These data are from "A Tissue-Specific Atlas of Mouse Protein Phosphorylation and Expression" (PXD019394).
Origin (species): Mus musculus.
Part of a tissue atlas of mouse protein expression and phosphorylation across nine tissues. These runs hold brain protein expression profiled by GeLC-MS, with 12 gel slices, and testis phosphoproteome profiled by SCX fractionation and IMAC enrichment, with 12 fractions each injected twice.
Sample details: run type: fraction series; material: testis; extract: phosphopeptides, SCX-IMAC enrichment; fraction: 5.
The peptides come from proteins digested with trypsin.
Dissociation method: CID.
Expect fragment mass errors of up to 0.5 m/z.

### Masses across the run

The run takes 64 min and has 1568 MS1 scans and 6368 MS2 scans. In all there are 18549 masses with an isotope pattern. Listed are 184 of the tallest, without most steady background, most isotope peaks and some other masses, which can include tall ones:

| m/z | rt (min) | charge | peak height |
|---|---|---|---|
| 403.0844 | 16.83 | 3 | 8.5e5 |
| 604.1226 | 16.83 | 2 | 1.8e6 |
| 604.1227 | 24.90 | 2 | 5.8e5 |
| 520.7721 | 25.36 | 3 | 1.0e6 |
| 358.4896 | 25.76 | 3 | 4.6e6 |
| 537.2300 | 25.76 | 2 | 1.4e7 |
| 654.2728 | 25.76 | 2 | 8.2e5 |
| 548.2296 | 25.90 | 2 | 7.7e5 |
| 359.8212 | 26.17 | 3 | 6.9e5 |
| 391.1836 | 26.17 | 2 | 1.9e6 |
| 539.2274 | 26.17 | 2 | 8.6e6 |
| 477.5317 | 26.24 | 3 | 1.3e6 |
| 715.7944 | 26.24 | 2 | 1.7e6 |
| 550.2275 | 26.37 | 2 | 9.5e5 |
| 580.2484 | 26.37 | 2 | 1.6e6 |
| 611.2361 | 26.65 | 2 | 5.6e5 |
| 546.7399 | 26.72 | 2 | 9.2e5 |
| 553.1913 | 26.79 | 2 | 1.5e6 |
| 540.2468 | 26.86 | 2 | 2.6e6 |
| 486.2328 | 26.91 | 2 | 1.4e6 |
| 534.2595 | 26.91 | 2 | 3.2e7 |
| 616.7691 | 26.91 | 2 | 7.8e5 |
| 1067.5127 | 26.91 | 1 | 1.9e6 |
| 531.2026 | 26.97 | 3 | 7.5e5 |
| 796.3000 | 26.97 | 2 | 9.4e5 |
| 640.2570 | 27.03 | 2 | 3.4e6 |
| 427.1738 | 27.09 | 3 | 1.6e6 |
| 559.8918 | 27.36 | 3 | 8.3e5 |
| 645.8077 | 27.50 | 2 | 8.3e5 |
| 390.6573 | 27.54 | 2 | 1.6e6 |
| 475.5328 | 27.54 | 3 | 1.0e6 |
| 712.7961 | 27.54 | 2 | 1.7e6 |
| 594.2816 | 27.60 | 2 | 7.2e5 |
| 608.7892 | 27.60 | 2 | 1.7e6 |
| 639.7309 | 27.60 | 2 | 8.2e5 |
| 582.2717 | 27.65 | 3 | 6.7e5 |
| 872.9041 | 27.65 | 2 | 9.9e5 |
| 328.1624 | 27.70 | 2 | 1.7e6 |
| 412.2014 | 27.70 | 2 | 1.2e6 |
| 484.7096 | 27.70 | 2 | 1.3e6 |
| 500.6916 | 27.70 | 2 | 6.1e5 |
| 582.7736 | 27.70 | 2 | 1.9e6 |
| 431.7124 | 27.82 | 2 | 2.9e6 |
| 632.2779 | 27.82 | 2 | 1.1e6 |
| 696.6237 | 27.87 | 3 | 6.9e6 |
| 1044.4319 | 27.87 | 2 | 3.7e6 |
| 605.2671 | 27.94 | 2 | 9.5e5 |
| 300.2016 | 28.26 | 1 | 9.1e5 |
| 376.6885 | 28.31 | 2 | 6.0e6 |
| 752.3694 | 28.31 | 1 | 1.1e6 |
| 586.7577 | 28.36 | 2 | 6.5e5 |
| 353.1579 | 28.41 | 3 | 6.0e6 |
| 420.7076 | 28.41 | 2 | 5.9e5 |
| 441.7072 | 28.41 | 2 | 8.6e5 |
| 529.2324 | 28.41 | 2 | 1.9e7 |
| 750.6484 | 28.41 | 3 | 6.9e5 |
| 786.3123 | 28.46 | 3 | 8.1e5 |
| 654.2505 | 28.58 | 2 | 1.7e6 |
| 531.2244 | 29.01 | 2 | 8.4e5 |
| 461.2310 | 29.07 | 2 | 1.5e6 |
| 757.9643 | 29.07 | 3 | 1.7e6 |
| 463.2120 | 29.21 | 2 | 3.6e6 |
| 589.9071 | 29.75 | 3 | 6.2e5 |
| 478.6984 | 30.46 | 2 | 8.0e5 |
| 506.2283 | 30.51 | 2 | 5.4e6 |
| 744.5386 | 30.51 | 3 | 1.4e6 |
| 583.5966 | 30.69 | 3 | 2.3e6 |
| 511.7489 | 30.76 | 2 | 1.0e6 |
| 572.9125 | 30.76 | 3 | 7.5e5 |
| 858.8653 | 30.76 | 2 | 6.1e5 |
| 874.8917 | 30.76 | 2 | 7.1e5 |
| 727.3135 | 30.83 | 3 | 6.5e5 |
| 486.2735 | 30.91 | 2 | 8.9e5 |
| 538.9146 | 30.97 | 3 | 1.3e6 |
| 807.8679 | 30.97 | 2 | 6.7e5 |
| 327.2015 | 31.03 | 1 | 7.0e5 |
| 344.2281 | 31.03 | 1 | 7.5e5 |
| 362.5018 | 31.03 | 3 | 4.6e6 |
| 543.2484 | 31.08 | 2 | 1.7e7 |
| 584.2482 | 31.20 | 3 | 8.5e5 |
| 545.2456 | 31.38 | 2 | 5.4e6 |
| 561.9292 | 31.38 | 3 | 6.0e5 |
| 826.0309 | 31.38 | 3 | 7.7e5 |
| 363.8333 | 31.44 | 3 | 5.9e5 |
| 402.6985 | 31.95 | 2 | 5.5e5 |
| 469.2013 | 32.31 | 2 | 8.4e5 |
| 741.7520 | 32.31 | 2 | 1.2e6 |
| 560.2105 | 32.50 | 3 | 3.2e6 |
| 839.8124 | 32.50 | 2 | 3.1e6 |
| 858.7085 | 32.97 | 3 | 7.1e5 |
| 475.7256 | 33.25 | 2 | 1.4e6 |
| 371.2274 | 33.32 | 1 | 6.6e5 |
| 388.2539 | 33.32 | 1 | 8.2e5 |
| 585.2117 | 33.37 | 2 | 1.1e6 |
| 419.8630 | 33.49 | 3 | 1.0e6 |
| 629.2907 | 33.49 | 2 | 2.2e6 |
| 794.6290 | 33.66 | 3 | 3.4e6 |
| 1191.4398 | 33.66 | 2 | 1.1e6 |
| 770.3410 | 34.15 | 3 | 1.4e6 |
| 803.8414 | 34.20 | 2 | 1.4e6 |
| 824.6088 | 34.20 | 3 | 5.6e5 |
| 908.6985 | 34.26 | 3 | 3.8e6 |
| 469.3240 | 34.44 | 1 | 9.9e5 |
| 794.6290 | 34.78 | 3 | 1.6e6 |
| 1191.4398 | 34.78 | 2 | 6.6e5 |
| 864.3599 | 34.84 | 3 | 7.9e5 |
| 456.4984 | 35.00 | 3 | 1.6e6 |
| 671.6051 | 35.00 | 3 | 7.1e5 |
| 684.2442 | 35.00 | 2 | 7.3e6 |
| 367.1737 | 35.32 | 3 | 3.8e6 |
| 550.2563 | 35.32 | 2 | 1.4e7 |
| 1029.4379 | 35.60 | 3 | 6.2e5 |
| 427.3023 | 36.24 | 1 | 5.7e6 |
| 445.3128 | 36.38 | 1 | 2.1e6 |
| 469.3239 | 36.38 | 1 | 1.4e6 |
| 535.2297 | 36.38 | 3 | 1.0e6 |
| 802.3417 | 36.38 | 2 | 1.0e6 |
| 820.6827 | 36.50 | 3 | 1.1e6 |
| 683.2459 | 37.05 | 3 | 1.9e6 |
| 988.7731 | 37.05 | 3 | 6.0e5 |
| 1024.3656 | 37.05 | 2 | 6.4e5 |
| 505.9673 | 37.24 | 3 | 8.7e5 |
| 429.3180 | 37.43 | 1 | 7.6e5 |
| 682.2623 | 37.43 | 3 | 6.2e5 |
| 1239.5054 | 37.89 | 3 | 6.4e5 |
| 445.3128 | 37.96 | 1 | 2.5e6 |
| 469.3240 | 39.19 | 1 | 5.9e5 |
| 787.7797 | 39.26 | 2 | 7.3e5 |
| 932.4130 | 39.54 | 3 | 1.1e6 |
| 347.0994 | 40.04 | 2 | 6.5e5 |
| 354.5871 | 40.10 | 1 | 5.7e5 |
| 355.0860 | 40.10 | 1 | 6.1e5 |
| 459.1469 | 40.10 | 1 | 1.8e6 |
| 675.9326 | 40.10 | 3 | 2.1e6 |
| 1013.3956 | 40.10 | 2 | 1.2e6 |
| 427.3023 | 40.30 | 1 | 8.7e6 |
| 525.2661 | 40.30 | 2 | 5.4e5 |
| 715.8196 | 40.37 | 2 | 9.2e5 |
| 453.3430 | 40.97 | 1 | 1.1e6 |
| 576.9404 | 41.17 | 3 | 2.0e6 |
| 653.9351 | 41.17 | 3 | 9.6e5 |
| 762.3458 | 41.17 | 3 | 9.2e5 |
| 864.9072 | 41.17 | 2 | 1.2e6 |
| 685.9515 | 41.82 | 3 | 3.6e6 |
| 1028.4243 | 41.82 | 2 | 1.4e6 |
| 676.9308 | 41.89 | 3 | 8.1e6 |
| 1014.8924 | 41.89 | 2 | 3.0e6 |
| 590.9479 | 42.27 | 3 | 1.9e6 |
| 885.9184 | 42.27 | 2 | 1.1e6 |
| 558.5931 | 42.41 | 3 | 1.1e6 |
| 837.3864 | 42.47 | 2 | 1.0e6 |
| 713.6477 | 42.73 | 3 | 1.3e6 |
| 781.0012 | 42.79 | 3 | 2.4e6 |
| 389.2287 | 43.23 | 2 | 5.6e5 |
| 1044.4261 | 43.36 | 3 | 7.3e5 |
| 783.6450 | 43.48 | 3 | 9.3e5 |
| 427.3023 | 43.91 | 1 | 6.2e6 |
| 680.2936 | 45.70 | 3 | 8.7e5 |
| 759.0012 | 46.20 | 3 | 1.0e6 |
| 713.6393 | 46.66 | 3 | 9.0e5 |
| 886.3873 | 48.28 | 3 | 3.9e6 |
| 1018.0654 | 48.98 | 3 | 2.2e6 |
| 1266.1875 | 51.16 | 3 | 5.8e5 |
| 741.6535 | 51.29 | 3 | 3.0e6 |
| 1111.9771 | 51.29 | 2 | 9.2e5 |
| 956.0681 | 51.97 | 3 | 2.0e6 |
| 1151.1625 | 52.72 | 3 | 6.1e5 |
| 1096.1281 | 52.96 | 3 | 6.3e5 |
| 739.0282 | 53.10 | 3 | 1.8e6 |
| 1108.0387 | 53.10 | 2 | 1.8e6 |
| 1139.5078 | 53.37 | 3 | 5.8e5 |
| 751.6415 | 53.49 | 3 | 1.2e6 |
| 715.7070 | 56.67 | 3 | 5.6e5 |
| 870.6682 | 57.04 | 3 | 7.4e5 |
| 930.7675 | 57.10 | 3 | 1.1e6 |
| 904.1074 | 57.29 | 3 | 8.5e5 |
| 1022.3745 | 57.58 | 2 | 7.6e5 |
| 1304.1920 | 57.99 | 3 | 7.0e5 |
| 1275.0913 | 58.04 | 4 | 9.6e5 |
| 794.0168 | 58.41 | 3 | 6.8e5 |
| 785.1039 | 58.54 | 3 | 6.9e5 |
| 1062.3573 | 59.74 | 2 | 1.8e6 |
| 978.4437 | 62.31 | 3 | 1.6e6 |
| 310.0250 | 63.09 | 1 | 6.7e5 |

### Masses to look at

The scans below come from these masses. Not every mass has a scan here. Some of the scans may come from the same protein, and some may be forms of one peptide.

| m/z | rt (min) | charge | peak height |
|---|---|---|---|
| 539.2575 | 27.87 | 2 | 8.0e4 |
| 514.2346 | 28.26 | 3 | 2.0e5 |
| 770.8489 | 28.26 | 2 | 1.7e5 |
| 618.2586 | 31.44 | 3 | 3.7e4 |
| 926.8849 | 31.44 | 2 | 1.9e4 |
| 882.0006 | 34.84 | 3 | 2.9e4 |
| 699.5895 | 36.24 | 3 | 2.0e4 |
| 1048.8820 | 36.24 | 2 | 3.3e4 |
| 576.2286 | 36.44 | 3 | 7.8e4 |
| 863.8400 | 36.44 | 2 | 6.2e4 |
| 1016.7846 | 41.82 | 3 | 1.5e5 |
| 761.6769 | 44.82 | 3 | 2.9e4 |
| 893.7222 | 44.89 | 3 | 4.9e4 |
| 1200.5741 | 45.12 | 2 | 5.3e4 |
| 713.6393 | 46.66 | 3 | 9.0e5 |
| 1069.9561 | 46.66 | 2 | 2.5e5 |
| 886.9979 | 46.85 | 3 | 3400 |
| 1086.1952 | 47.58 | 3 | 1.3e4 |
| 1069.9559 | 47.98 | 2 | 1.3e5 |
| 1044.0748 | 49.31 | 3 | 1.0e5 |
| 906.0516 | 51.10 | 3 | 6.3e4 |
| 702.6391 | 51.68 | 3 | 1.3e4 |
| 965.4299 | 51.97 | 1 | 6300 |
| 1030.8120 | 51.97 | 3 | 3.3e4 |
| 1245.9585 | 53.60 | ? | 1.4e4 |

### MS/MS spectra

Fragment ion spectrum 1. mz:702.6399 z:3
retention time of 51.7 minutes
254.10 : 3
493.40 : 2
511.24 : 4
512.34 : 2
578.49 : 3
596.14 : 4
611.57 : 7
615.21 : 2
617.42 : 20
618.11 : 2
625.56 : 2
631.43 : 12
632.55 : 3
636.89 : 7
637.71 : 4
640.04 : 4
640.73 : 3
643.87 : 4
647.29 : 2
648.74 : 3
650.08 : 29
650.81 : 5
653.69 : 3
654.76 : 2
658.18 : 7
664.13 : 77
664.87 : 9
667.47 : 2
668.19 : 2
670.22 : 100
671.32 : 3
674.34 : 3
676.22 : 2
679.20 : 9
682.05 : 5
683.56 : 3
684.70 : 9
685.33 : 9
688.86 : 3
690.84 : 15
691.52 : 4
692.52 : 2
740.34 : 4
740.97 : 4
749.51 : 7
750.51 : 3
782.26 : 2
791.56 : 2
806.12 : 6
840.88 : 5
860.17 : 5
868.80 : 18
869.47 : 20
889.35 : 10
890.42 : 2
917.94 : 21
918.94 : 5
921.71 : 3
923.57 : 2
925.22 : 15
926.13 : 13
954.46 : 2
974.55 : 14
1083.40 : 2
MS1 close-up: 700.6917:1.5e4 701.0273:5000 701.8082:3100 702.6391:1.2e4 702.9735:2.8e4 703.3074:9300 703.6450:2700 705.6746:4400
Fragment ions: 254.10 -> b3-H2O+ | 493.40 -> y10-H3PO4++ | 511.24 -> b6-H3PO4+ | 512.34 -> b6-H3PO4+ M+1 | 596.14 -> y5+ | 617.42 -> y18-H3PO4+++ | 650.08 -> y18+++ | 670.22 -> precursor-H3PO4+++ | 679.20 -> y19+++ | 684.70 -> y13++ | 749.51 -> y14++ | 868.80 -> y17-H3PO4++ | 889.35 -> y16++ | 917.94 -> y17++ | 954.46 -> y9+ | 974.55 -> y18++ | 1083.40 -> y10+
Top hit: ASLGS[Phospho]LEGEVEAEASS[Phospho]PKGK, low, 60%; else ASLGSLEGEVEAEAS[Phospho]S[Phospho]PKGK, very low, 30%; else ASLGS[Phospho]LEGEVEAEAS[Phospho]SPKGK, very low, 5%
The peaks do not settle the modification site.
Source protein: AHNAK nucleoprotein (Ahnak, E9Q616)

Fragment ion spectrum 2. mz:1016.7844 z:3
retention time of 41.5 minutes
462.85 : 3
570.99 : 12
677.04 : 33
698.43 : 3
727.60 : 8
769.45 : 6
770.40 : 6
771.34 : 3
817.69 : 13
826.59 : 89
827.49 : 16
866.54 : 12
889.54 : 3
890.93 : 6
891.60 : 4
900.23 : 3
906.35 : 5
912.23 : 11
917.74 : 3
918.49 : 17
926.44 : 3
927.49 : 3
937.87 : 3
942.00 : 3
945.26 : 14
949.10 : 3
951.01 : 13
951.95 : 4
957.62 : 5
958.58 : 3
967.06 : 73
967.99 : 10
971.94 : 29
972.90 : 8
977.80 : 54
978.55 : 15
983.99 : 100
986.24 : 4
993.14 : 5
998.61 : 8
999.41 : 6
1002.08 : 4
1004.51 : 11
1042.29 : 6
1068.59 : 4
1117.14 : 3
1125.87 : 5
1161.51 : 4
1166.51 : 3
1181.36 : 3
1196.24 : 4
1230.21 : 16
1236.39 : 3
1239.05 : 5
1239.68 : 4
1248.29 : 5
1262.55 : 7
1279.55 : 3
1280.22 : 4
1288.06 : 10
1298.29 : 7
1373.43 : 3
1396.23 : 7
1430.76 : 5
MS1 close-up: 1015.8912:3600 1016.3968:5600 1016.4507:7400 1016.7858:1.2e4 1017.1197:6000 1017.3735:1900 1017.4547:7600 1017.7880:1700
Fragment ions: 570.99 -> y10++ | 677.04 -> y12++ | 698.43 -> b15-H3PO4++ | 727.60 -> y13++ | 817.69 -> y15-H2O++ | 826.59 -> y15++ | 912.23 -> y27-H3PO4+++ | 949.10 -> b20-H3PO4++ | 983.99 -> precursor-H3PO4+++ | 1004.51 -> y19-H3PO4++ | 1166.51 -> b12+ | 1239.05 -> y24-H3PO4++ | 1288.06 -> y24++
Top hit: TNSGIS[Phospho]SASGGS[Phospho]TEPTTPDSERPAQALLR selected as M+1, very low, 20%; else TNSGISS[Phospho]ASGGS[Phospho]TEPTTPDSERPAQALLR selected as M+1, very low, 10%; else TNSGISSAS[Phospho]GGS[Phospho]TEPTTPDSERPAQALLR selected as M+1, very low, 10%; else TNSGIS[Phospho]SAS[Phospho]GGSTEPTTPDSERPAQALLR selected as M+1, very low, 10%
The peaks do not settle the modification site.
Source protein: Ral GTPase-activating protein subunit beta (Ralgapb, Q8BQZ4), if the peptide is right

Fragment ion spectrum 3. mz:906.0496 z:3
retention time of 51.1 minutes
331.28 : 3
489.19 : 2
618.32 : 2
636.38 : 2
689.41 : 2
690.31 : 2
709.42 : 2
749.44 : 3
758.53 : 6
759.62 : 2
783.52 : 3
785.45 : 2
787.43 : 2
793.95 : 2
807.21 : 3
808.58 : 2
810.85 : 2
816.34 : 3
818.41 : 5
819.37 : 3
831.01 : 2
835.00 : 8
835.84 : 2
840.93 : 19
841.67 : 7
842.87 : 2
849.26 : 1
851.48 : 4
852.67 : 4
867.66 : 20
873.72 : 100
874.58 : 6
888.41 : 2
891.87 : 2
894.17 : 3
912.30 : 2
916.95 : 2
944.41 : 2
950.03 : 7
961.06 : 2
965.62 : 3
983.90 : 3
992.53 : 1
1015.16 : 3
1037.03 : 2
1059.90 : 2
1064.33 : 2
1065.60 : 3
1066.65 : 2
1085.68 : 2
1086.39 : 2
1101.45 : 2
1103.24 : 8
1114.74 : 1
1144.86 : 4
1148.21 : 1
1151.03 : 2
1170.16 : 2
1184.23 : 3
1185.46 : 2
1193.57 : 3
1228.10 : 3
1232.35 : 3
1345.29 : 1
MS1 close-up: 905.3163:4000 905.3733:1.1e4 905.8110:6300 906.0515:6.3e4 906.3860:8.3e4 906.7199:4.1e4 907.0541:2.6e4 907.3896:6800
Fragment ions: 331.28 -> y3+ | 489.19 -> y5+ | 758.53 -> b14-H3PO4++ | 818.41 -> y8+ | 819.37 -> y8+ M+1 | 851.48 -> b16-H3PO4++ | 867.66 -> b8+ | 873.72 -> precursor-H3PO4+++ | 950.03 -> b17++ | 961.06 -> y18++ | 965.62 -> b18-H3PO4++ | 1065.60 -> b20-H3PO4++ | 1101.45 -> b21-H3PO4++ | 1144.86 -> b22-H3PO4++ | 1193.57 -> b22++ | 1228.10 -> b23-H2O++
Top hit: GDLKSS[Phospho]KAS[Phospho]LGS[Phospho]LEGEVEAEASSPK, very low, 30%; else GDLKS[Phospho]SKAS[Phospho]LGS[Phospho]LEGEVEAEASSPK, very low, 30%; else GDLKS[Phospho]S[Phospho]KASLGS[Phospho]LEGEVEAEASSPK, very low, 25%; else GDLKS[Phospho]S[Phospho]KAS[Phospho]LGSLEGEVEAEASSPK, very low, 5%
The peaks do not settle the modification site.
Source protein: AHNAK nucleoprotein (Ahnak, E9Q616)

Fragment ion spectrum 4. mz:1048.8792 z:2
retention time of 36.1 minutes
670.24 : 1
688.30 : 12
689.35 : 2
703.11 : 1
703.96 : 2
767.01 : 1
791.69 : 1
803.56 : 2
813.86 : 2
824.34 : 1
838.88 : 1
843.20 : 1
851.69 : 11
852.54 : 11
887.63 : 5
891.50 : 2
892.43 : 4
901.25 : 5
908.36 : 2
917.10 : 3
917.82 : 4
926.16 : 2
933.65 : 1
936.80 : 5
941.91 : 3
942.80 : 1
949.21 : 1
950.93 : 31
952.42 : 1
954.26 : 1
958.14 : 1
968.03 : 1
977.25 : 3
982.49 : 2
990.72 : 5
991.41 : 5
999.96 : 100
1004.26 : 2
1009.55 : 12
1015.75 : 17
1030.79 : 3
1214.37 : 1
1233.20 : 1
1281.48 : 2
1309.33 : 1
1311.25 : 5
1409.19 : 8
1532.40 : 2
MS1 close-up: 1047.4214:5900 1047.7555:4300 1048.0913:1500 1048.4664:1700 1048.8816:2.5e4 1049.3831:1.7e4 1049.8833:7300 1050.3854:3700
Fragment ions: 688.30 -> y6+ | 689.35 -> y6+ M+1 | 887.63 -> y16-H3PO4++ | 892.43 -> y15-H2O++ | 936.80 -> y16++ | 999.96 -> precursor-H3PO4++ | 1311.25 -> b12-H3PO4+ | 1409.19 -> b12+ | 1532.40 -> y12+
Top hit: [Gln->pyro-Glu]-QIAGPDS[Phospho]ES[Phospho]DHEPPSEMK, high, 90%
Source protein: Non-SMC condensin I complex, subunit G (Ncapg, E9PWG6)

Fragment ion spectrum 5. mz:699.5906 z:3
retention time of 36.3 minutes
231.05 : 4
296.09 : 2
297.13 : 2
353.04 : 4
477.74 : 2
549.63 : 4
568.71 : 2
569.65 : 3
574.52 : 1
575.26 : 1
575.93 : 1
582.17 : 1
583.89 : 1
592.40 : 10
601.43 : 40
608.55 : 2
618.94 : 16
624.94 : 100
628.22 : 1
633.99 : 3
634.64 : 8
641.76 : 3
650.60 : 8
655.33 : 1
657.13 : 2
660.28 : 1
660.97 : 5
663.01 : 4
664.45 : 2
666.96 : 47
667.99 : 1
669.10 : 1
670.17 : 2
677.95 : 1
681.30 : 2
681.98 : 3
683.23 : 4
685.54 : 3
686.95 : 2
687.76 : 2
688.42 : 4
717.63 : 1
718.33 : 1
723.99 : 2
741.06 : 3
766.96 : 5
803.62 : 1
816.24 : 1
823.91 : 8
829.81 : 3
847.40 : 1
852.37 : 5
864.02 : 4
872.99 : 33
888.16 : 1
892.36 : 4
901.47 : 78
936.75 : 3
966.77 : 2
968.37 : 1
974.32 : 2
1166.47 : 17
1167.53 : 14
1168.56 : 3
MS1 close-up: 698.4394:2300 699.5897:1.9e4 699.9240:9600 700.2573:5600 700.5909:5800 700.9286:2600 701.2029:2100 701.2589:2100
Fragment ions: 296.09 -> b3+ | 353.04 -> b4+ | 569.65 -> y10-H3PO4++ | 601.43 -> y15+++ | 618.94 -> y10++ | 624.94 -> y16+++ | 666.96 -> precursor-H3PO4+++ | 683.23 -> y11++ | 688.42 -> y6+ | 766.96 -> y12++ | 823.91 -> y14-H3PO4++ | 852.37 -> y15-H3PO4++ | 872.99 -> y14++ | 892.36 -> y15-H2O++ | 901.47 -> y15++ | 936.75 -> y16++
Top hit: [Gln->pyro-Glu]-QIAGPDS[Phospho]ES[Phospho]DHEPPSEMK, moderate, 75%; else [Gln->pyro-Glu]-QIAGPDS[Phospho]ESDHEPPS[Phospho]EMK, very low, 20%
The peaks do not settle the modification site.
Source protein: Non-SMC condensin I complex, subunit G (Ncapg, E9PWG6)

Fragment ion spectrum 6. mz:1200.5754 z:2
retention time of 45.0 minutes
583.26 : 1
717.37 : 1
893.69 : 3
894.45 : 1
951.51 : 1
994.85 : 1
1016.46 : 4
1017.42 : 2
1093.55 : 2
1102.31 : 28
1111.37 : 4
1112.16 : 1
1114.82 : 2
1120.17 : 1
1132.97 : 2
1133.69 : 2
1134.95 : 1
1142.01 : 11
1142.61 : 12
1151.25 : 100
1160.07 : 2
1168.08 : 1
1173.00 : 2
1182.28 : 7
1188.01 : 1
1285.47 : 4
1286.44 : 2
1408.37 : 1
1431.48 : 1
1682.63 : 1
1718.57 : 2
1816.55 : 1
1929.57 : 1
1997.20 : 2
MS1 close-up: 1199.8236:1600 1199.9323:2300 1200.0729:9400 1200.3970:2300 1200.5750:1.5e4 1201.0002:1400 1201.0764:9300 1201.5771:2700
Fragment ions: 717.37 -> y7+ | 893.69 -> b9-H3PO4+ | 1016.46 -> y10+ | 1017.42 -> y10+ M+1 | 1151.25 -> precursor-H3PO4++ | 1285.47 -> b13-H3PO4+ | 1286.44 -> b13-H3PO4+ M+1
Top hit: TVIRLPS[Phospho]GSGPAS[Phospho]PTTGSAVDIR selected as M+1, low, 40%; else TVIRLPSGS[Phospho]GPAS[Phospho]PTTGSAVDIR selected as M+1, very low, 35%
The peaks do not settle the modification site.
Source protein: AHNAK nucleoprotein (Ahnak, E9Q616), if the peptide is right

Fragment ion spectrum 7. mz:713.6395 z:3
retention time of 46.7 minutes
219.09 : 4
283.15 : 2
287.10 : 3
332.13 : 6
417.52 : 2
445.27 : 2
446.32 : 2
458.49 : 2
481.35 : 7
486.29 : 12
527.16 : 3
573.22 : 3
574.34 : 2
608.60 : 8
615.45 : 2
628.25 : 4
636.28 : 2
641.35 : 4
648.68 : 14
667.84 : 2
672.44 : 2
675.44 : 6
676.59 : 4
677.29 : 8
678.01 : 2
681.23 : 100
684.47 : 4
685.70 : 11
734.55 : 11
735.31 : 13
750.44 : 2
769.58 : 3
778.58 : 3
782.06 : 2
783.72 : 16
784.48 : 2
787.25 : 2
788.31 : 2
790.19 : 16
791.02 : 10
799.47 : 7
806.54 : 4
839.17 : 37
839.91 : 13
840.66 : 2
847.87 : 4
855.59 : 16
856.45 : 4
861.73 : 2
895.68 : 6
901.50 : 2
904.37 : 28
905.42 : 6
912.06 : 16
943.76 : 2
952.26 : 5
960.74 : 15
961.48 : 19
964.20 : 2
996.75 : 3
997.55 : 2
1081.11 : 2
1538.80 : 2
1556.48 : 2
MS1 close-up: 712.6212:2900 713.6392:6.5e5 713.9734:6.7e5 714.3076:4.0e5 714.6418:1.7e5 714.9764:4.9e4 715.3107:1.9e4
Fragment ions: 219.09 -> b2+ | 445.27 -> b4+ | 486.29 -> y5+ | 573.22 -> b5+ | 615.45 -> y6+ | 667.84 -> y13-H2O++ | 672.44 -> b6+ | 681.23 -> precursor-H3PO4+++ | 684.47 -> y7-H3PO4+ | 685.70 -> y14-H3PO4++ | 734.55 -> y14++ | 778.58 -> b15-H3PO4++ | 783.72 -> y15++ | 839.17 -> y16-H2O++ or y16-NH3++ | 847.87 -> y16++ | 855.59 -> b17-H3PO4++ or y17-H3PO4++ | 904.37 -> y17++ or b17++ | 912.06 -> y18-H3PO4++ | 960.74 -> y18++
Top hit: FALLQVDS[Phospho]GSGSDS[Phospho]EPGKGK, low, 40%; else FALLQVDS[Phospho]GS[Phospho]GSDSEPGKGK, very low, 20%; else FALLQVDSGS[Phospho]GSDS[Phospho]EPGKGK, very low, 15%; else FALLQVDS[Phospho]GSGS[Phospho]DSEPGKGK, very low, 10%
The peaks do not settle the modification site.
Source protein: G kinase-anchoring protein 1 (Gkap1, Q9JMB0)

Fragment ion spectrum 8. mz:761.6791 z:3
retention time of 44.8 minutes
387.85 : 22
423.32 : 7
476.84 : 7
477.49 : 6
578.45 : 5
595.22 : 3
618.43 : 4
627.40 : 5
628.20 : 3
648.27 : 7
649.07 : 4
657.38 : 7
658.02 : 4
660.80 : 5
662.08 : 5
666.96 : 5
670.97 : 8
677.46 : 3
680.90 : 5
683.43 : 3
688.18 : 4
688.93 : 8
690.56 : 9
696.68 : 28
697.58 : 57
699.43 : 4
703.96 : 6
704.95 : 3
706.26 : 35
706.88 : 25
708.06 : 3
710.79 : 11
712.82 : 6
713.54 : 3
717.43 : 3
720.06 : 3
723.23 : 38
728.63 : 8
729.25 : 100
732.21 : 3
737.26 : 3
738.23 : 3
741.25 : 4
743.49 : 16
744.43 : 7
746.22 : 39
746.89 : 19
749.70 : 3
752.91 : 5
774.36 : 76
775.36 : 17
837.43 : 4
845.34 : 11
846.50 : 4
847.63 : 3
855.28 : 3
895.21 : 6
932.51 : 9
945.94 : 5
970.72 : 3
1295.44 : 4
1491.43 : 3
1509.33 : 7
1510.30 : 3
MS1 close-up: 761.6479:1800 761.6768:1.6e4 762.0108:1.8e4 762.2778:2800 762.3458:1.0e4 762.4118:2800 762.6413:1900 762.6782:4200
Fragment ions: 387.85 -> y7++ | 423.32 -> y8++ | 627.40 -> b12-H3PO4++ | 648.27 -> b6-H2O+ | 670.97 -> b13-H3PO4++ | 677.46 -> y6+ | 703.96 -> y14-H3PO4++ | 706.26 -> b14-H3PO4++ | 710.79 -> b13-H2O++ | 729.25 -> precursor-H3PO4+++ | 746.22 -> b14-H2O++ | 752.91 -> y14++ | 774.36 -> y7+ | 775.36 -> y7+ M+1 | 845.34 -> y8+ | 846.50 -> y8+ M+1 | 932.51 -> y9+
Top hit: T[Phospho]GLSARLSNGS[Phospho]FSAPSLTNSR, very low, 25%; else TGLS[Phospho]ARLSNGS[Phospho]FSAPSLTNSR, very low, 20%; else T[Phospho]GLS[Phospho]ARLSNGSFSAPSLTNSR, very low, 20%; else TGLSARLS[Phospho]NGS[Phospho]FSAPSLTNSR, very low, 10%
The peaks do not settle the modification site.
Source protein: Serine/threonine-protein kinase D3 (Prkd3, Q8K1Y2), if the peptide is right

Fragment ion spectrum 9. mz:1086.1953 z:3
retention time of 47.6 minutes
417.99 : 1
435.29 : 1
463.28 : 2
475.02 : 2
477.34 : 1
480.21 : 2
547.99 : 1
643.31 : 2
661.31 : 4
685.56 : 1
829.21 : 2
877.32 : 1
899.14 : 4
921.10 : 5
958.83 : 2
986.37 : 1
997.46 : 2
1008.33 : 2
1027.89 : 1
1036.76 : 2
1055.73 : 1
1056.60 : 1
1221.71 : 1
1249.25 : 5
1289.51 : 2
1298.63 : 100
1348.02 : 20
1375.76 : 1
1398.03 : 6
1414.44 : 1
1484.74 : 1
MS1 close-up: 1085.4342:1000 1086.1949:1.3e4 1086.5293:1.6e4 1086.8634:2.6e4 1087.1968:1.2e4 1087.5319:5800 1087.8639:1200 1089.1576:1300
Fragment ions: 480.21 -> y9-H3PO4++ | 661.31 -> b6+ | 899.14 -> y25+++ | 921.10 -> y17++ | 958.83 -> y9-H3PO4+ | 1298.63 -> y24++ | 1348.02 -> y25++ | 1398.03 -> y26++
Top hit: LADYVVPGC[Carbamidomethyl]QTVLSPTASEPDTTLTKTS[Phospho]PK, low, 60%; else LADYVVPGC[Carbamidomethyl]QTVLSPTASEPDTTLT[Phospho]KTSPK, very low, 10%; else LADYVVPGC[Carbamidomethyl]QTVLSPTASEPDTTLTKT[Phospho]SPK, very low, 10%
The peaks do not settle the modification site.
Source protein: HECT domain E3 ubiquitin protein ligase 4 (Hectd4, E9Q2E4), if the peptide is right

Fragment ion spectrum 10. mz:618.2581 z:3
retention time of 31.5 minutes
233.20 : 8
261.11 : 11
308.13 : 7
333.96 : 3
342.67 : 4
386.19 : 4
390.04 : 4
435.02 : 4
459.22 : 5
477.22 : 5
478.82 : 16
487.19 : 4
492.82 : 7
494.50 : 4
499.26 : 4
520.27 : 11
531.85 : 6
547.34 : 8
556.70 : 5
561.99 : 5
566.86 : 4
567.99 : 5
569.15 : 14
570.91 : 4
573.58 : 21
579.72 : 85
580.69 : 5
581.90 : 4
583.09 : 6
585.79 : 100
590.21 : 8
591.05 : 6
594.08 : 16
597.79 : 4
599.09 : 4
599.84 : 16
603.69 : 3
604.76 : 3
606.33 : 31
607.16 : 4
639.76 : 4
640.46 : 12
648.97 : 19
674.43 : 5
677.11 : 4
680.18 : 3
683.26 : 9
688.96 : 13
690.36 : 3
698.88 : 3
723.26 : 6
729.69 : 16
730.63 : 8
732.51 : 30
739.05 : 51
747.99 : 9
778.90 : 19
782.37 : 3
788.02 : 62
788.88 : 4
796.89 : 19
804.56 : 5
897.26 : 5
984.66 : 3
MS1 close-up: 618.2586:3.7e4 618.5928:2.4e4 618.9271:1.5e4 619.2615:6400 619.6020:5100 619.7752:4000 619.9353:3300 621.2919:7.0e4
Fragment ions: 233.20 -> a2+ | 261.11 -> b2+ | 342.67 -> y6-H3PO4++ | 386.19 -> y7-H3PO4++ | 459.22 -> b4-H2O+ | 477.22 -> b4+ | 478.82 -> y8++ | 487.19 -> b9-H3PO4++ | 492.82 -> b8++ | 556.70 -> y9++ | 570.91 -> b10-H3PO4++ | 585.79 -> precursor-H3PO4+++ | 639.76 -> y11-H3PO4++ | 640.46 -> y10++ | 683.26 -> y12-H3PO4++ | 688.96 -> y11++ | 732.51 -> y12++ | 747.99 -> y13-H3PO4++ | 782.37 -> y6+ | 788.02 -> y13-H2O++ | 796.89 -> y13++ | 804.56 -> y14-H3PO4++ | 897.26 -> b7+
Top hit: FLESPS[Phospho]RSSS[Phospho]PTNQR, moderate, 75%; else FLESPS[Phospho]RSSSPT[Phospho]NQR, very low, 10%; else FLESPSRS[Phospho]SS[Phospho]PTNQR, very low, 5%
The peaks do not settle the modification site.
Source protein: YEATS domain-containing protein 2 (Yeats2, Q3TUF7)

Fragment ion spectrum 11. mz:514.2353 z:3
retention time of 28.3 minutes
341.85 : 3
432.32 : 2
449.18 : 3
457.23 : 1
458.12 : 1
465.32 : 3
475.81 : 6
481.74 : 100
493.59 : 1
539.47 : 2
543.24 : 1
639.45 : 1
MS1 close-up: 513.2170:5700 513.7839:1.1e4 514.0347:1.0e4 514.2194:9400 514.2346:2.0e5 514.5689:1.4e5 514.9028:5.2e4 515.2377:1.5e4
Fragment ions: 341.85 -> y6++ | 481.74 -> precursor-H3PO4+++ | 539.47 -> y9++
Top hit: S[Phospho]PAKTIT[Phospho]PQNAPR, moderate, 80%; else SPAKT[Phospho]IT[Phospho]PQNAPR, very low, 5%
The peaks do not settle the modification site.
Source protein: Bcl-2-associated transcription factor 1 (Bclaf1, Q8K019)

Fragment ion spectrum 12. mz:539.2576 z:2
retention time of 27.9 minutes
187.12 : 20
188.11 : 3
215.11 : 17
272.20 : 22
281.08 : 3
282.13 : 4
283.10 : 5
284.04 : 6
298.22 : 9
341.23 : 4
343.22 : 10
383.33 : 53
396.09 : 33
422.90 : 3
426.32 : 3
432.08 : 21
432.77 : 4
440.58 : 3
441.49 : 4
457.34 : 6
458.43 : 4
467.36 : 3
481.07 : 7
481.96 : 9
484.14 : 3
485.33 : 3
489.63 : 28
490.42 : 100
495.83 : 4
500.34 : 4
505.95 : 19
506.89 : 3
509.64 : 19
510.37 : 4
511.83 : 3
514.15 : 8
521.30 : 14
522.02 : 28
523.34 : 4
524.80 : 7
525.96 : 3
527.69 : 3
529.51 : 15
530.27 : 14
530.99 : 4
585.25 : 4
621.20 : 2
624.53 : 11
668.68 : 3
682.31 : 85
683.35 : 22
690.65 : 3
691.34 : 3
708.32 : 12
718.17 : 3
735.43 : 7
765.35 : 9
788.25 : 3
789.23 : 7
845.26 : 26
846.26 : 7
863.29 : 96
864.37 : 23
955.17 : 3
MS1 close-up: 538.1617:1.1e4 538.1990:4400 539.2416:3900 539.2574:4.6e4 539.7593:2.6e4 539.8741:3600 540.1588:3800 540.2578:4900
Fragment ions: 187.12 -> a2+ | 215.11 -> b2+ | 272.20 -> y2+ | 298.22 -> b3-H3PO4+ | 343.22 -> y3+ | 383.33 -> y7-H3PO4++ | 396.09 -> b3+ | 432.08 -> y7++ | 457.34 -> y4+ | 490.42 -> precursor-H3PO4++ | 523.34 -> b5-H3PO4+ | 585.25 -> y5+ | 621.20 -> b5+ | 682.31 -> y6+ | 683.35 -> y6+ M+1 | 708.32 -> b7-H3PO4+ | 718.17 -> b6-NH3+ | 765.35 -> y7-H3PO4+ | 788.25 -> b7-H2O+ | 789.23 -> b7-NH3+ | 845.26 -> y7-H2O+ | 863.29 -> y7+ | 864.37 -> y7+ M+1
Top hit: TIT[Phospho]PQNAPR, very high, 99%
Source protein: Bcl-2-associated transcription factor 1 (Bclaf1, Q8K019)

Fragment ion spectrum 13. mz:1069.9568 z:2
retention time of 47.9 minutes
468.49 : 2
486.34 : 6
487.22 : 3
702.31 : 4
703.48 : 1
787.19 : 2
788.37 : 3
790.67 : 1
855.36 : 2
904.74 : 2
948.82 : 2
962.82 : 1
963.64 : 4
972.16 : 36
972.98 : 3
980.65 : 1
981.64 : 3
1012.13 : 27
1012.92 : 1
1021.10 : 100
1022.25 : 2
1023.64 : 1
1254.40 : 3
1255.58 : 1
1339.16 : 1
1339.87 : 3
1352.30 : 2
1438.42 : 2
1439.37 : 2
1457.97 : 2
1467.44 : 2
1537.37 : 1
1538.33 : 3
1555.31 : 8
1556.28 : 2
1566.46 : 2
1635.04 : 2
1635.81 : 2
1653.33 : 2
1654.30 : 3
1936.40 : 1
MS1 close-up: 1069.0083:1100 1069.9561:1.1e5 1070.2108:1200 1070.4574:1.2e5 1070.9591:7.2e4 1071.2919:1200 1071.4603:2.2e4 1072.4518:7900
Fragment ions: 486.34 -> y5+ | 702.31 -> y7+ | 703.48 -> y7+ M+1 | 1021.10 -> precursor-H3PO4++ | 1254.40 -> y13-H3PO4+ | 1255.58 -> y13-H3PO4+ M+1 | 1352.30 -> y13+ | 1555.31 -> b15-H3PO4+ | 1556.28 -> b15-H3PO4+ M+1
Top hit: FALLQVDSGS[Phospho]GS[Phospho]DSEPGKGK, very low, 30%; else FALLQVDS[Phospho]GSGS[Phospho]DSEPGKGK, very low, 30%; else FALLQVDS[Phospho]GS[Phospho]GSDSEPGKGK, very low, 20%
The peaks do not settle the modification site.
Source protein: G kinase-anchoring protein 1 (Gkap1, Q9JMB0)

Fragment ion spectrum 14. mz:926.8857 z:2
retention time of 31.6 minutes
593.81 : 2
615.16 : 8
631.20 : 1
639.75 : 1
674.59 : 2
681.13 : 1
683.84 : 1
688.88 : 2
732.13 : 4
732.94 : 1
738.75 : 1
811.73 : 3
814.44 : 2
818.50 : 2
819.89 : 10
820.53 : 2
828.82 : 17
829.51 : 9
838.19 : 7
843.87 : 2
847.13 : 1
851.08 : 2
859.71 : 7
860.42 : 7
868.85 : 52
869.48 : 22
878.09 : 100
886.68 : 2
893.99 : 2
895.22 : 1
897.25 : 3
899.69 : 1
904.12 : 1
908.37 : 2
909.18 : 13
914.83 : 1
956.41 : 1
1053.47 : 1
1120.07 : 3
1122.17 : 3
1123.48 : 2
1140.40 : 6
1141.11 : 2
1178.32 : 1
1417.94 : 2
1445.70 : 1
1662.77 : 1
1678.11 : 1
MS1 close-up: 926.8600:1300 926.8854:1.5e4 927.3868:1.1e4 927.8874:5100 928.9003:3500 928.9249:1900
Fragment ions: 615.16 -> y5+ | 732.13 -> y12++ | 869.48 -> y7+ | 878.09 -> precursor-H3PO4++ | 897.25 -> b7+ | 1140.40 -> b10-H3PO4+
Top hit: FLESPS[Phospho]RSSS[Phospho]PTNQR, very low, 35%; else FLES[Phospho]PSRSSS[Phospho]PTNQR, very low, 25%; else FLESPS[Phospho]RSS[Phospho]SPTNQR, very low, 10%; else FLES[Phospho]PSRSS[Phospho]SPTNQR, very low, 10%
The peaks do not settle the modification site.
Source protein: YEATS domain-containing protein 2 (Yeats2, Q3TUF7)

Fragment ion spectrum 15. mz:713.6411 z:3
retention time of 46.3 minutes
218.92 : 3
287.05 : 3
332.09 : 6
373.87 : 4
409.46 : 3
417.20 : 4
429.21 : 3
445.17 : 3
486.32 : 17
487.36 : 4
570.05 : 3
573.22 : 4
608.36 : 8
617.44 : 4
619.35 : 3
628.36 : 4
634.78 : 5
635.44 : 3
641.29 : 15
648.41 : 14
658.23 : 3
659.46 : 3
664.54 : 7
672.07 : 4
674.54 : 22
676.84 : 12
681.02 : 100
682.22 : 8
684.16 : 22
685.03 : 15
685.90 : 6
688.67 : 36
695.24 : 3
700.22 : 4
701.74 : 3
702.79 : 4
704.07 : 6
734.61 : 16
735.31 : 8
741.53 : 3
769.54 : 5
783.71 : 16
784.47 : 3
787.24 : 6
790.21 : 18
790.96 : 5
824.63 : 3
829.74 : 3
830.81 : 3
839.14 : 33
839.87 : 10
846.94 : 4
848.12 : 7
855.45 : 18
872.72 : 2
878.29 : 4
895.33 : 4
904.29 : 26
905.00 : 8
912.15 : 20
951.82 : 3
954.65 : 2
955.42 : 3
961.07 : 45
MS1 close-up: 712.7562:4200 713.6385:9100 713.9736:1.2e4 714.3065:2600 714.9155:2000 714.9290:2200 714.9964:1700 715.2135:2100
Fragment ions: 445.17 -> b4+ | 486.32 -> y5+ | 487.36 -> y5+ M+1 | 573.22 -> b5+ | 641.29 -> y18+++ | 676.84 -> y13++ | 681.02 -> precursor-H3PO4+++ | 734.61 -> y14++ or y15-H3PO4++ | 783.71 -> y15++ | 855.45 -> b17-H3PO4++ or y17-H3PO4++ | 904.29 -> y17++ or b17++ | 912.15 -> y18-H3PO4++ | 961.07 -> y18++
Top hit: FALLQVDS[Phospho]GSGS[Phospho]DSEPGKGK, low, 50%; else FALLQVDS[Phospho]GSGSDS[Phospho]EPGKGK, very low, 20%; else FALLQVDSGS[Phospho]GS[Phospho]DSEPGKGK, very low, 15%; else FALLQVDSGS[Phospho]GSDS[Phospho]EPGKGK, very low, 5%
The peaks do not settle the modification site.
Source protein: G kinase-anchoring protein 1 (Gkap1, Q9JMB0)

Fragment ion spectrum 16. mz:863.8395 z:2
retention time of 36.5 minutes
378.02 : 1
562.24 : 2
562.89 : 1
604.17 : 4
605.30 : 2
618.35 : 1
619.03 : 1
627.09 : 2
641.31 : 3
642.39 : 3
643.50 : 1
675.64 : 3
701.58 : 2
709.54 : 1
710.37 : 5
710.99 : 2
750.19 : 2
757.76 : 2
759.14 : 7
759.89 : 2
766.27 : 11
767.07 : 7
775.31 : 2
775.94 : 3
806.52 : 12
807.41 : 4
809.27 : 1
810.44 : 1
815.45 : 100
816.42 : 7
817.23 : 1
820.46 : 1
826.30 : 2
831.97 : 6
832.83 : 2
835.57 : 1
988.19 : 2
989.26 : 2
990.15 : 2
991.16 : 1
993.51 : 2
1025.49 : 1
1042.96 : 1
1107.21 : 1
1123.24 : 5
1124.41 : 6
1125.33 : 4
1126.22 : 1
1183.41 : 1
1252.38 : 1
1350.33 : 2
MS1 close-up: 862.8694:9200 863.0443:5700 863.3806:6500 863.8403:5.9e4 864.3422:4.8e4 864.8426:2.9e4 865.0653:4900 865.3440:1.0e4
Fragment ions: 604.17 -> b5+ | 641.31 -> y5+ | 710.37 -> y6-H3PO4+ | 1025.49 -> y9-H3PO4+ | 1123.24 -> y9+
Top hit: LPS[Phospho]PEPSMS[Phospho]PTMHR, high, 90%; else LPS[Phospho]PEPS[Phospho]MSPTMHR, very low, 10%
The peaks do not settle the modification site.
Source protein: Centriolar coiled-coil protein of 110 kDa (Ccp110, Q7TSH4)

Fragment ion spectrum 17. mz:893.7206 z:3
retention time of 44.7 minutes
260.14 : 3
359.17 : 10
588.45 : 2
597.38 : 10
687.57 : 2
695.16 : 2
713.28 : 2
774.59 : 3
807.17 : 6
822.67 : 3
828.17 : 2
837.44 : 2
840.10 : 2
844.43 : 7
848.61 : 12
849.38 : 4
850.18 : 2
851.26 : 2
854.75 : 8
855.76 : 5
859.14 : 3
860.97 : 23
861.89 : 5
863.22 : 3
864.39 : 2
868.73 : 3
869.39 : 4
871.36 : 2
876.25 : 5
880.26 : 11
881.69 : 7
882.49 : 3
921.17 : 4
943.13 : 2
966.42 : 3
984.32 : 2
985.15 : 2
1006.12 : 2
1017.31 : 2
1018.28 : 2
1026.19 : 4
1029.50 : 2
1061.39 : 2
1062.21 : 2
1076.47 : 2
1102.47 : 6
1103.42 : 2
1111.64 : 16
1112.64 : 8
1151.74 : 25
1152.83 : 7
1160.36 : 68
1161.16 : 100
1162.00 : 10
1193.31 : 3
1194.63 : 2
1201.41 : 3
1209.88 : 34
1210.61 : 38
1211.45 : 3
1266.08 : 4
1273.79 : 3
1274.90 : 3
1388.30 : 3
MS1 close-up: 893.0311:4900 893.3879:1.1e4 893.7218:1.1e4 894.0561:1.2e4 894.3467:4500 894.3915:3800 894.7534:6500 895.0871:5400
Fragment ions: 260.14 -> b2+ | 359.17 -> b3+ | 597.38 -> y10++ | 713.28 -> y6+ | 860.97 -> precursor-H3PO4+++ | 880.26 -> y7+ | 1026.19 -> y17++ | 1111.64 -> y20-H3PO4++ | 1151.74 -> y20-H2O++ | 1160.36 -> y20++ | 1209.88 -> y21++
Top hit: MQVPTAEEMSSLT[Phospho]PESS[Phospho]PELAKR selected as M+1, moderate, 65%; else MQVPTAEEMS[Phospho]SLTPESS[Phospho]PELAKR selected as M+1, very low, 10%; else MQVPTAEEMSS[Phospho]LTPESS[Phospho]PELAKR selected as M+1, very low, 10%; else MQVPTAEEMSSLT[Phospho]PES[Phospho]SPELAKR selected as M+1, very low, 5%
The peaks do not settle the modification site.
Source protein: Serine/threonine-protein kinase BRSK1 (Brsk1, Q5RJI5)

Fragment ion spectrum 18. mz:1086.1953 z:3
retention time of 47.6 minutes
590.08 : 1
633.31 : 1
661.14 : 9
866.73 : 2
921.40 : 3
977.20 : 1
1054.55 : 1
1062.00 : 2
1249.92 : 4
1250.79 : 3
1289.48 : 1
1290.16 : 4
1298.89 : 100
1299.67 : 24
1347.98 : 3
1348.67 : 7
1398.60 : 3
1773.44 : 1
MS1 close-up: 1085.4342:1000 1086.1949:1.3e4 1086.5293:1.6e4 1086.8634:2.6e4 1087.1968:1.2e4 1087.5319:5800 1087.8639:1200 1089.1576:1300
Fragment ions: 661.14 -> b6+ | 866.73 -> y25-H3PO4+++ | 1298.89 -> y24++ | 1347.98 -> y25++ | 1398.60 -> b13-H2O+
Top hit: LADYVVPGC[Carbamidomethyl]QTVLSPTASEPDTTLTKTS[Phospho]PK, low, 45%; else LADYVVPGC[Carbamidomethyl]QTVLSPTASEPDTTLTKT[Phospho]SPK, very low, 5%
The peaks do not settle the modification site.
Source protein: HECT domain E3 ubiquitin protein ligase 4 (Hectd4, E9Q2E4), if the peptide is right

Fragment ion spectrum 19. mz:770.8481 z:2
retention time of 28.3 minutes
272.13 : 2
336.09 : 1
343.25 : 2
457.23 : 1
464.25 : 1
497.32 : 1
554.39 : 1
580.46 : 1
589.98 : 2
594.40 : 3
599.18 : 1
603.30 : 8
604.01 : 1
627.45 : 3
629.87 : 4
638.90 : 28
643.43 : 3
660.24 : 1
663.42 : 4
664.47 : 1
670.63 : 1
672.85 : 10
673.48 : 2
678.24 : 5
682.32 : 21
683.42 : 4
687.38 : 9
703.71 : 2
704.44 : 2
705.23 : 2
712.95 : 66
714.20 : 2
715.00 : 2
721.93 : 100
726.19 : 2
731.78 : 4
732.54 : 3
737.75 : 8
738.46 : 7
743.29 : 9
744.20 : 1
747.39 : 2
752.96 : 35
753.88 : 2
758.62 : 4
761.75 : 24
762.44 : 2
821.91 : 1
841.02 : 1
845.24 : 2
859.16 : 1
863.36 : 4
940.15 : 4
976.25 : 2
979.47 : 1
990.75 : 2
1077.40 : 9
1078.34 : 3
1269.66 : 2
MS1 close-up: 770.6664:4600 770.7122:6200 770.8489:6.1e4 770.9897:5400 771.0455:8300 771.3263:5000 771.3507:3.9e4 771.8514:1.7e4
Relative to scan 12, this peptide measures about 463.18 Da heavier. The peaks in common include scan 12's y6+ and y7+. Shifted by that mass: that scan's b2+ to 678.24 (b6+ here).
Fragment ions: 594.40 -> y10-H2O++ | 603.30 -> y10++ | 629.87 -> y11-H2O++ | 638.90 -> y11++ | 678.24 -> b6+ | 682.32 -> y6+ | 683.42 -> y6+ M+1 | 687.38 -> y12++ | 721.93 -> precursor-H3PO4++ | 761.75 -> precursor-H2O++ | 863.36 -> y7+ | 976.25 -> y8+ | 979.47 -> y9-H3PO4+ | 1077.40 -> y9+ | 1078.34 -> y9+ M+1 | 1269.66 -> b11+
Top hit: S[Phospho]PAKTIT[Phospho]PQNAPR, very high, 99%
Source protein: Bcl-2-associated transcription factor 1 (Bclaf1, Q8K019)

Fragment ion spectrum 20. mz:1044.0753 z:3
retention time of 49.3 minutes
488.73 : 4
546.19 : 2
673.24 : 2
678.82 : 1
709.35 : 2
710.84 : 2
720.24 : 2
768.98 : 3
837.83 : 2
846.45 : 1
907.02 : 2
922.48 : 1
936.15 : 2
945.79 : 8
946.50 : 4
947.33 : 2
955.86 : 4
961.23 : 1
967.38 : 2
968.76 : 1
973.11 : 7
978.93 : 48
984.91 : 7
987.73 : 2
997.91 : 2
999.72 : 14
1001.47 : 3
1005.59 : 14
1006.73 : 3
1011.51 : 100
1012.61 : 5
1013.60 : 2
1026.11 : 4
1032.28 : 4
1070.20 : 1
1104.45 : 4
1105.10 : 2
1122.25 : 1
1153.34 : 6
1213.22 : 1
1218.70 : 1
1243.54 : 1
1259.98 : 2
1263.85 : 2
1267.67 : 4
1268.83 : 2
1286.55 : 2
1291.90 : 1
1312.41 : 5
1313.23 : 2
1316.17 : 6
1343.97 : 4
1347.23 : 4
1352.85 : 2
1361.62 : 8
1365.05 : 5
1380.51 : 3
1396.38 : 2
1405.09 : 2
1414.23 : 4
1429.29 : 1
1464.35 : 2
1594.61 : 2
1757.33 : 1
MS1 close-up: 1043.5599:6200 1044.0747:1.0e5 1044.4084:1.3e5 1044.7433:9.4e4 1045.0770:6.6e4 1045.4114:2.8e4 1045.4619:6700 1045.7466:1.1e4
Fragment ions: none made
Top hit: unknown

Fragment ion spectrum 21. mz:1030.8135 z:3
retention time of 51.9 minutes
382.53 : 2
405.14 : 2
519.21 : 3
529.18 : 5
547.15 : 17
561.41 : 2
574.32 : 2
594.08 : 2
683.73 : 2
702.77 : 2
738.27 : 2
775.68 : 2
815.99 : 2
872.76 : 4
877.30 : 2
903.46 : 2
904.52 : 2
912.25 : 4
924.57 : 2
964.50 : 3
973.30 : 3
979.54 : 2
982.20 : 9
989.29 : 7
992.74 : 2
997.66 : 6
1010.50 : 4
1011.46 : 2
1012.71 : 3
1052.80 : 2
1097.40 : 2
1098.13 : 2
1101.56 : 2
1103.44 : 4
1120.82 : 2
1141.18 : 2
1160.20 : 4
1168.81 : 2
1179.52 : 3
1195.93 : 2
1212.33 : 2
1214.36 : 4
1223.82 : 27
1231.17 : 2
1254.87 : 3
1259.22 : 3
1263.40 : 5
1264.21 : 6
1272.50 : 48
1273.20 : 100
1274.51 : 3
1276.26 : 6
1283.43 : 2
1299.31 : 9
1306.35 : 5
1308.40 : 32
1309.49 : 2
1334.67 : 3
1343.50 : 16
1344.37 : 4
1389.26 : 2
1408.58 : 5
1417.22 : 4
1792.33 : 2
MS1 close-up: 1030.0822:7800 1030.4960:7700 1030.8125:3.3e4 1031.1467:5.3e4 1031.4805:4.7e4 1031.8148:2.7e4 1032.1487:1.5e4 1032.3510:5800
Fragment ions: 405.14 -> b4+ | 519.21 -> a6+ | 529.18 -> b6-H2O+ | 547.15 -> b6+ | 877.30 -> y7+ | 982.20 -> y19++ or y29-H2O+++ | 1103.44 -> y21++ | 1160.20 -> y22++ | 1223.82 -> y25-H3PO4++ or y24++ | 1259.22 -> y26-H3PO4++ | 1272.50 -> y25++ | 1299.31 -> y26-H2O++ | 1308.40 -> y26++ | 1334.67 -> y27-H2O++ | 1343.50 -> y27++ | 1417.22 -> y28++
Top hit: AGEFAAPGALELSAATASASQAKLS[Phospho]PSSS[Phospho]PR, low, 50%; else AGEFAAPGALELSAATASASQAKLS[Phospho]PSS[Phospho]SPR, very low, 15%; else AGEFAAPGALELSAATASASQAKLS[Phospho]PS[Phospho]SSPR, very low, 10%; else AGEFAAPGALELSAATASASQAKLSPS[Phospho]SS[Phospho]PR, very low, 5%
The peaks do not settle the modification site.
Source protein: DDB1- and CUL4-associated factor 10 (Dcaf10, A2AKB9), if the peptide is right

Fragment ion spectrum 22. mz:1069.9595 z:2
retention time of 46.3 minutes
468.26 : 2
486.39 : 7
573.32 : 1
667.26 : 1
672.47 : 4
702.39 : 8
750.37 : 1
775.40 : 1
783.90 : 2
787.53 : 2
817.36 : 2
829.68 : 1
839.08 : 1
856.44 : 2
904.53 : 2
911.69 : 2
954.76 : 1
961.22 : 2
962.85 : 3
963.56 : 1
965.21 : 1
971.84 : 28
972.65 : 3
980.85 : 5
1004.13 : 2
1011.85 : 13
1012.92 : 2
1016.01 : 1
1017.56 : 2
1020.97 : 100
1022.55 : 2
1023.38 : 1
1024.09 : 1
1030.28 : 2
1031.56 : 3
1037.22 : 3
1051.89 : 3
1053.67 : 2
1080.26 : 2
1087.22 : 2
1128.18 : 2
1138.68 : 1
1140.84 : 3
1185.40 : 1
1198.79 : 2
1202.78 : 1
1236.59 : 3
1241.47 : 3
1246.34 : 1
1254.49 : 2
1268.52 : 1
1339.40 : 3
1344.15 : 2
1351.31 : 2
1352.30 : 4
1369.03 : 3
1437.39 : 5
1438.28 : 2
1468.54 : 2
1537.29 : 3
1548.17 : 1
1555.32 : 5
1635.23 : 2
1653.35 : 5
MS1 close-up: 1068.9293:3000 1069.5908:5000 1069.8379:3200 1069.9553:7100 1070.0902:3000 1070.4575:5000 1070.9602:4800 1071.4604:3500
Fragment ions: 468.26 -> y5-H2O+ | 486.39 -> y5+ | 672.47 -> b6+ | 702.39 -> y7+ | 817.36 -> y8+ | 856.44 -> b8-H3PO4+ | 1011.85 -> b9+ | 1012.92 -> b9+ M+1 | 1020.97 -> precursor-H3PO4++ | 1030.28 -> y11-H3PO4+ | 1254.49 -> y13-H3PO4+ | 1339.40 -> b13-H3PO4+ | 1352.30 -> y13+ | 1437.39 -> b13+ | 1438.28 -> b13+ M+1 | 1468.54 -> y15-H3PO4+
Top hit: FALLQVDS[Phospho]GS[Phospho]GSDSEPGKGK, moderate, 65%; else FALLQVDS[Phospho]GSGS[Phospho]DSEPGKGK, very low, 35%
The peaks do not settle the modification site.
Source protein: G kinase-anchoring protein 1 (Gkap1, Q9JMB0)

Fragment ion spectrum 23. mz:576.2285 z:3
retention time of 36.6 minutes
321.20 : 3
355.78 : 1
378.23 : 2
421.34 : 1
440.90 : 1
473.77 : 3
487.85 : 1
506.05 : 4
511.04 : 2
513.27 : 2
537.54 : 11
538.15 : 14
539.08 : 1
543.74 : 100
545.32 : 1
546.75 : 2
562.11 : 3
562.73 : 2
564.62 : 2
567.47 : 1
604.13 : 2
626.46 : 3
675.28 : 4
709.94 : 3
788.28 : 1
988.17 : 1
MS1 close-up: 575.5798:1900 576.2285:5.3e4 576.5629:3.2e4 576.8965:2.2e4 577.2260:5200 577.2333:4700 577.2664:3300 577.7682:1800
Fragment ions: 321.20 -> y5++ | 473.77 -> y12-H3PO4+++ | 543.74 -> precursor-H3PO4+++ | 562.11 -> y9++ | 626.46 -> y11-H3PO4++ | 675.28 -> y11++ | 709.94 -> y12-H3PO4++ | 788.28 -> b7+
Top hit: LPS[Phospho]PEPSMS[Phospho]PTMHR, high, 95%
Source protein: Centriolar coiled-coil protein of 110 kDa (Ccp110, Q7TSH4)

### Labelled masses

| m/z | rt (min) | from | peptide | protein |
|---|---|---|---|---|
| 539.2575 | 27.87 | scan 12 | TIT[Phospho]PQNAPR | Bclaf1 |
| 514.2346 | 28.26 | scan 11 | S[Phospho]PAKTIT[Phospho]PQNAPR (site uncertain) | Bclaf1 |
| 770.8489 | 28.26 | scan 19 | S[Phospho]PAKTIT[Phospho]PQNAPR | Bclaf1 |
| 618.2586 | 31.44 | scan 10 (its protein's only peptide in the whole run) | FLESPS[Phospho]RSSS[Phospho]PTNQR (site uncertain) | Yeats2 (rests on one peptide) |
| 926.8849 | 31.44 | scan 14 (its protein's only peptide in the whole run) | FLESPS[Phospho]RSSS[Phospho]PTNQR (site uncertain) | Yeats2 (rests on one peptide) |
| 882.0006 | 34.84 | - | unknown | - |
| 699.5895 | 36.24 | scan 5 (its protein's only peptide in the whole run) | [Gln->pyro-Glu]-QIAGPDS[Phospho]ES[Phospho]DHEPPSEMK (site uncertain) | Ncapg (rests on one peptide) |
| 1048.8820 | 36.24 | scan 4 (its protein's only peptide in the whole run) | [Gln->pyro-Glu]-QIAGPDS[Phospho]ES[Phospho]DHEPPSEMK | Ncapg (rests on one peptide) |
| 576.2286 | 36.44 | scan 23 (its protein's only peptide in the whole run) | LPS[Phospho]PEPSMS[Phospho]PTMHR | Ccp110 (rests on one peptide) |
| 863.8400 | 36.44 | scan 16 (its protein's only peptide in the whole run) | LPS[Phospho]PEPSMS[Phospho]PTMHR (site uncertain) | Ccp110 (rests on one peptide) |
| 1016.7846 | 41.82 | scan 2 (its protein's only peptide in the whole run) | TNSGIS[Phospho]SASGGS[Phospho]TEPTTPDSERPAQALLR selected as M+1 (only a guess) | Ralgapb, if the peptide is right (rests on one peptide) |
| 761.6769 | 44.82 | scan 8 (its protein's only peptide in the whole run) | T[Phospho]GLSARLSNGS[Phospho]FSAPSLTNSR (only a guess) | Prkd3, if the peptide is right (rests on one peptide) |
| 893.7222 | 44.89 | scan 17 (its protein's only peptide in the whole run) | MQVPTAEEMSSLT[Phospho]PESS[Phospho]PELAKR selected as M+1 (site uncertain) | Brsk1 (rests on one peptide) |
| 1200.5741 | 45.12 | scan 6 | TVIRLPS[Phospho]GSGPAS[Phospho]PTTGSAVDIR selected as M+1 (only a guess) | Ahnak, if the peptide is right |
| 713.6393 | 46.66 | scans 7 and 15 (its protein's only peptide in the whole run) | FALLQVDS[Phospho]GSGS[Phospho]DSEPGKGK (site uncertain) | Gkap1 (rests on one peptide) |
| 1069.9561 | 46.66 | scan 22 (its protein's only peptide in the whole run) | FALLQVDS[Phospho]GS[Phospho]GSDSEPGKGK (site uncertain) | Gkap1 (rests on one peptide) |
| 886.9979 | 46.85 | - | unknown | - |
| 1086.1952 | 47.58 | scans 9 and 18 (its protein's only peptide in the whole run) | LADYVVPGC[Carbamidomethyl]QTVLSPTASEPDTTLTKTS[Phospho]PK (uncertain) | Hectd4, if the peptide is right (rests on one peptide) |
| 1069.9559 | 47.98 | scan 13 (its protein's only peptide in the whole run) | FALLQVDSGS[Phospho]GS[Phospho]DSEPGKGK (site uncertain) | Gkap1 (rests on one peptide) |
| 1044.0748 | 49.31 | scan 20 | unknown | - |
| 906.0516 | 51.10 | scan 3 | GDLKSS[Phospho]KAS[Phospho]LGS[Phospho]LEGEVEAEASSPK (site uncertain) | Ahnak |
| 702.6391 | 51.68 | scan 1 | ASLGS[Phospho]LEGEVEAEASS[Phospho]PKGK (site uncertain) | Ahnak |
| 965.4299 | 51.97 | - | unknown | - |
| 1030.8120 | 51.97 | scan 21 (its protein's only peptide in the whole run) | AGEFAAPGALELSAATASASQAKLS[Phospho]PSSS[Phospho]PR (uncertain) | Dcaf10, if the peptide is right (rests on one peptide) |
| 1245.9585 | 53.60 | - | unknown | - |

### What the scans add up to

- Scans 1 and 3: 2 peptides of AHNAK nucleoprotein (Ahnak, E9Q616). These scans cover residues 5514-5540 of its 5656 residues. Scan 6 may belong here too.
- Scans 11, 12 and 19: 2 peptides of Bcl-2-associated transcription factor 1 (Bclaf1, Q8K019). These scans cover residues 299-311 of its 919 residues.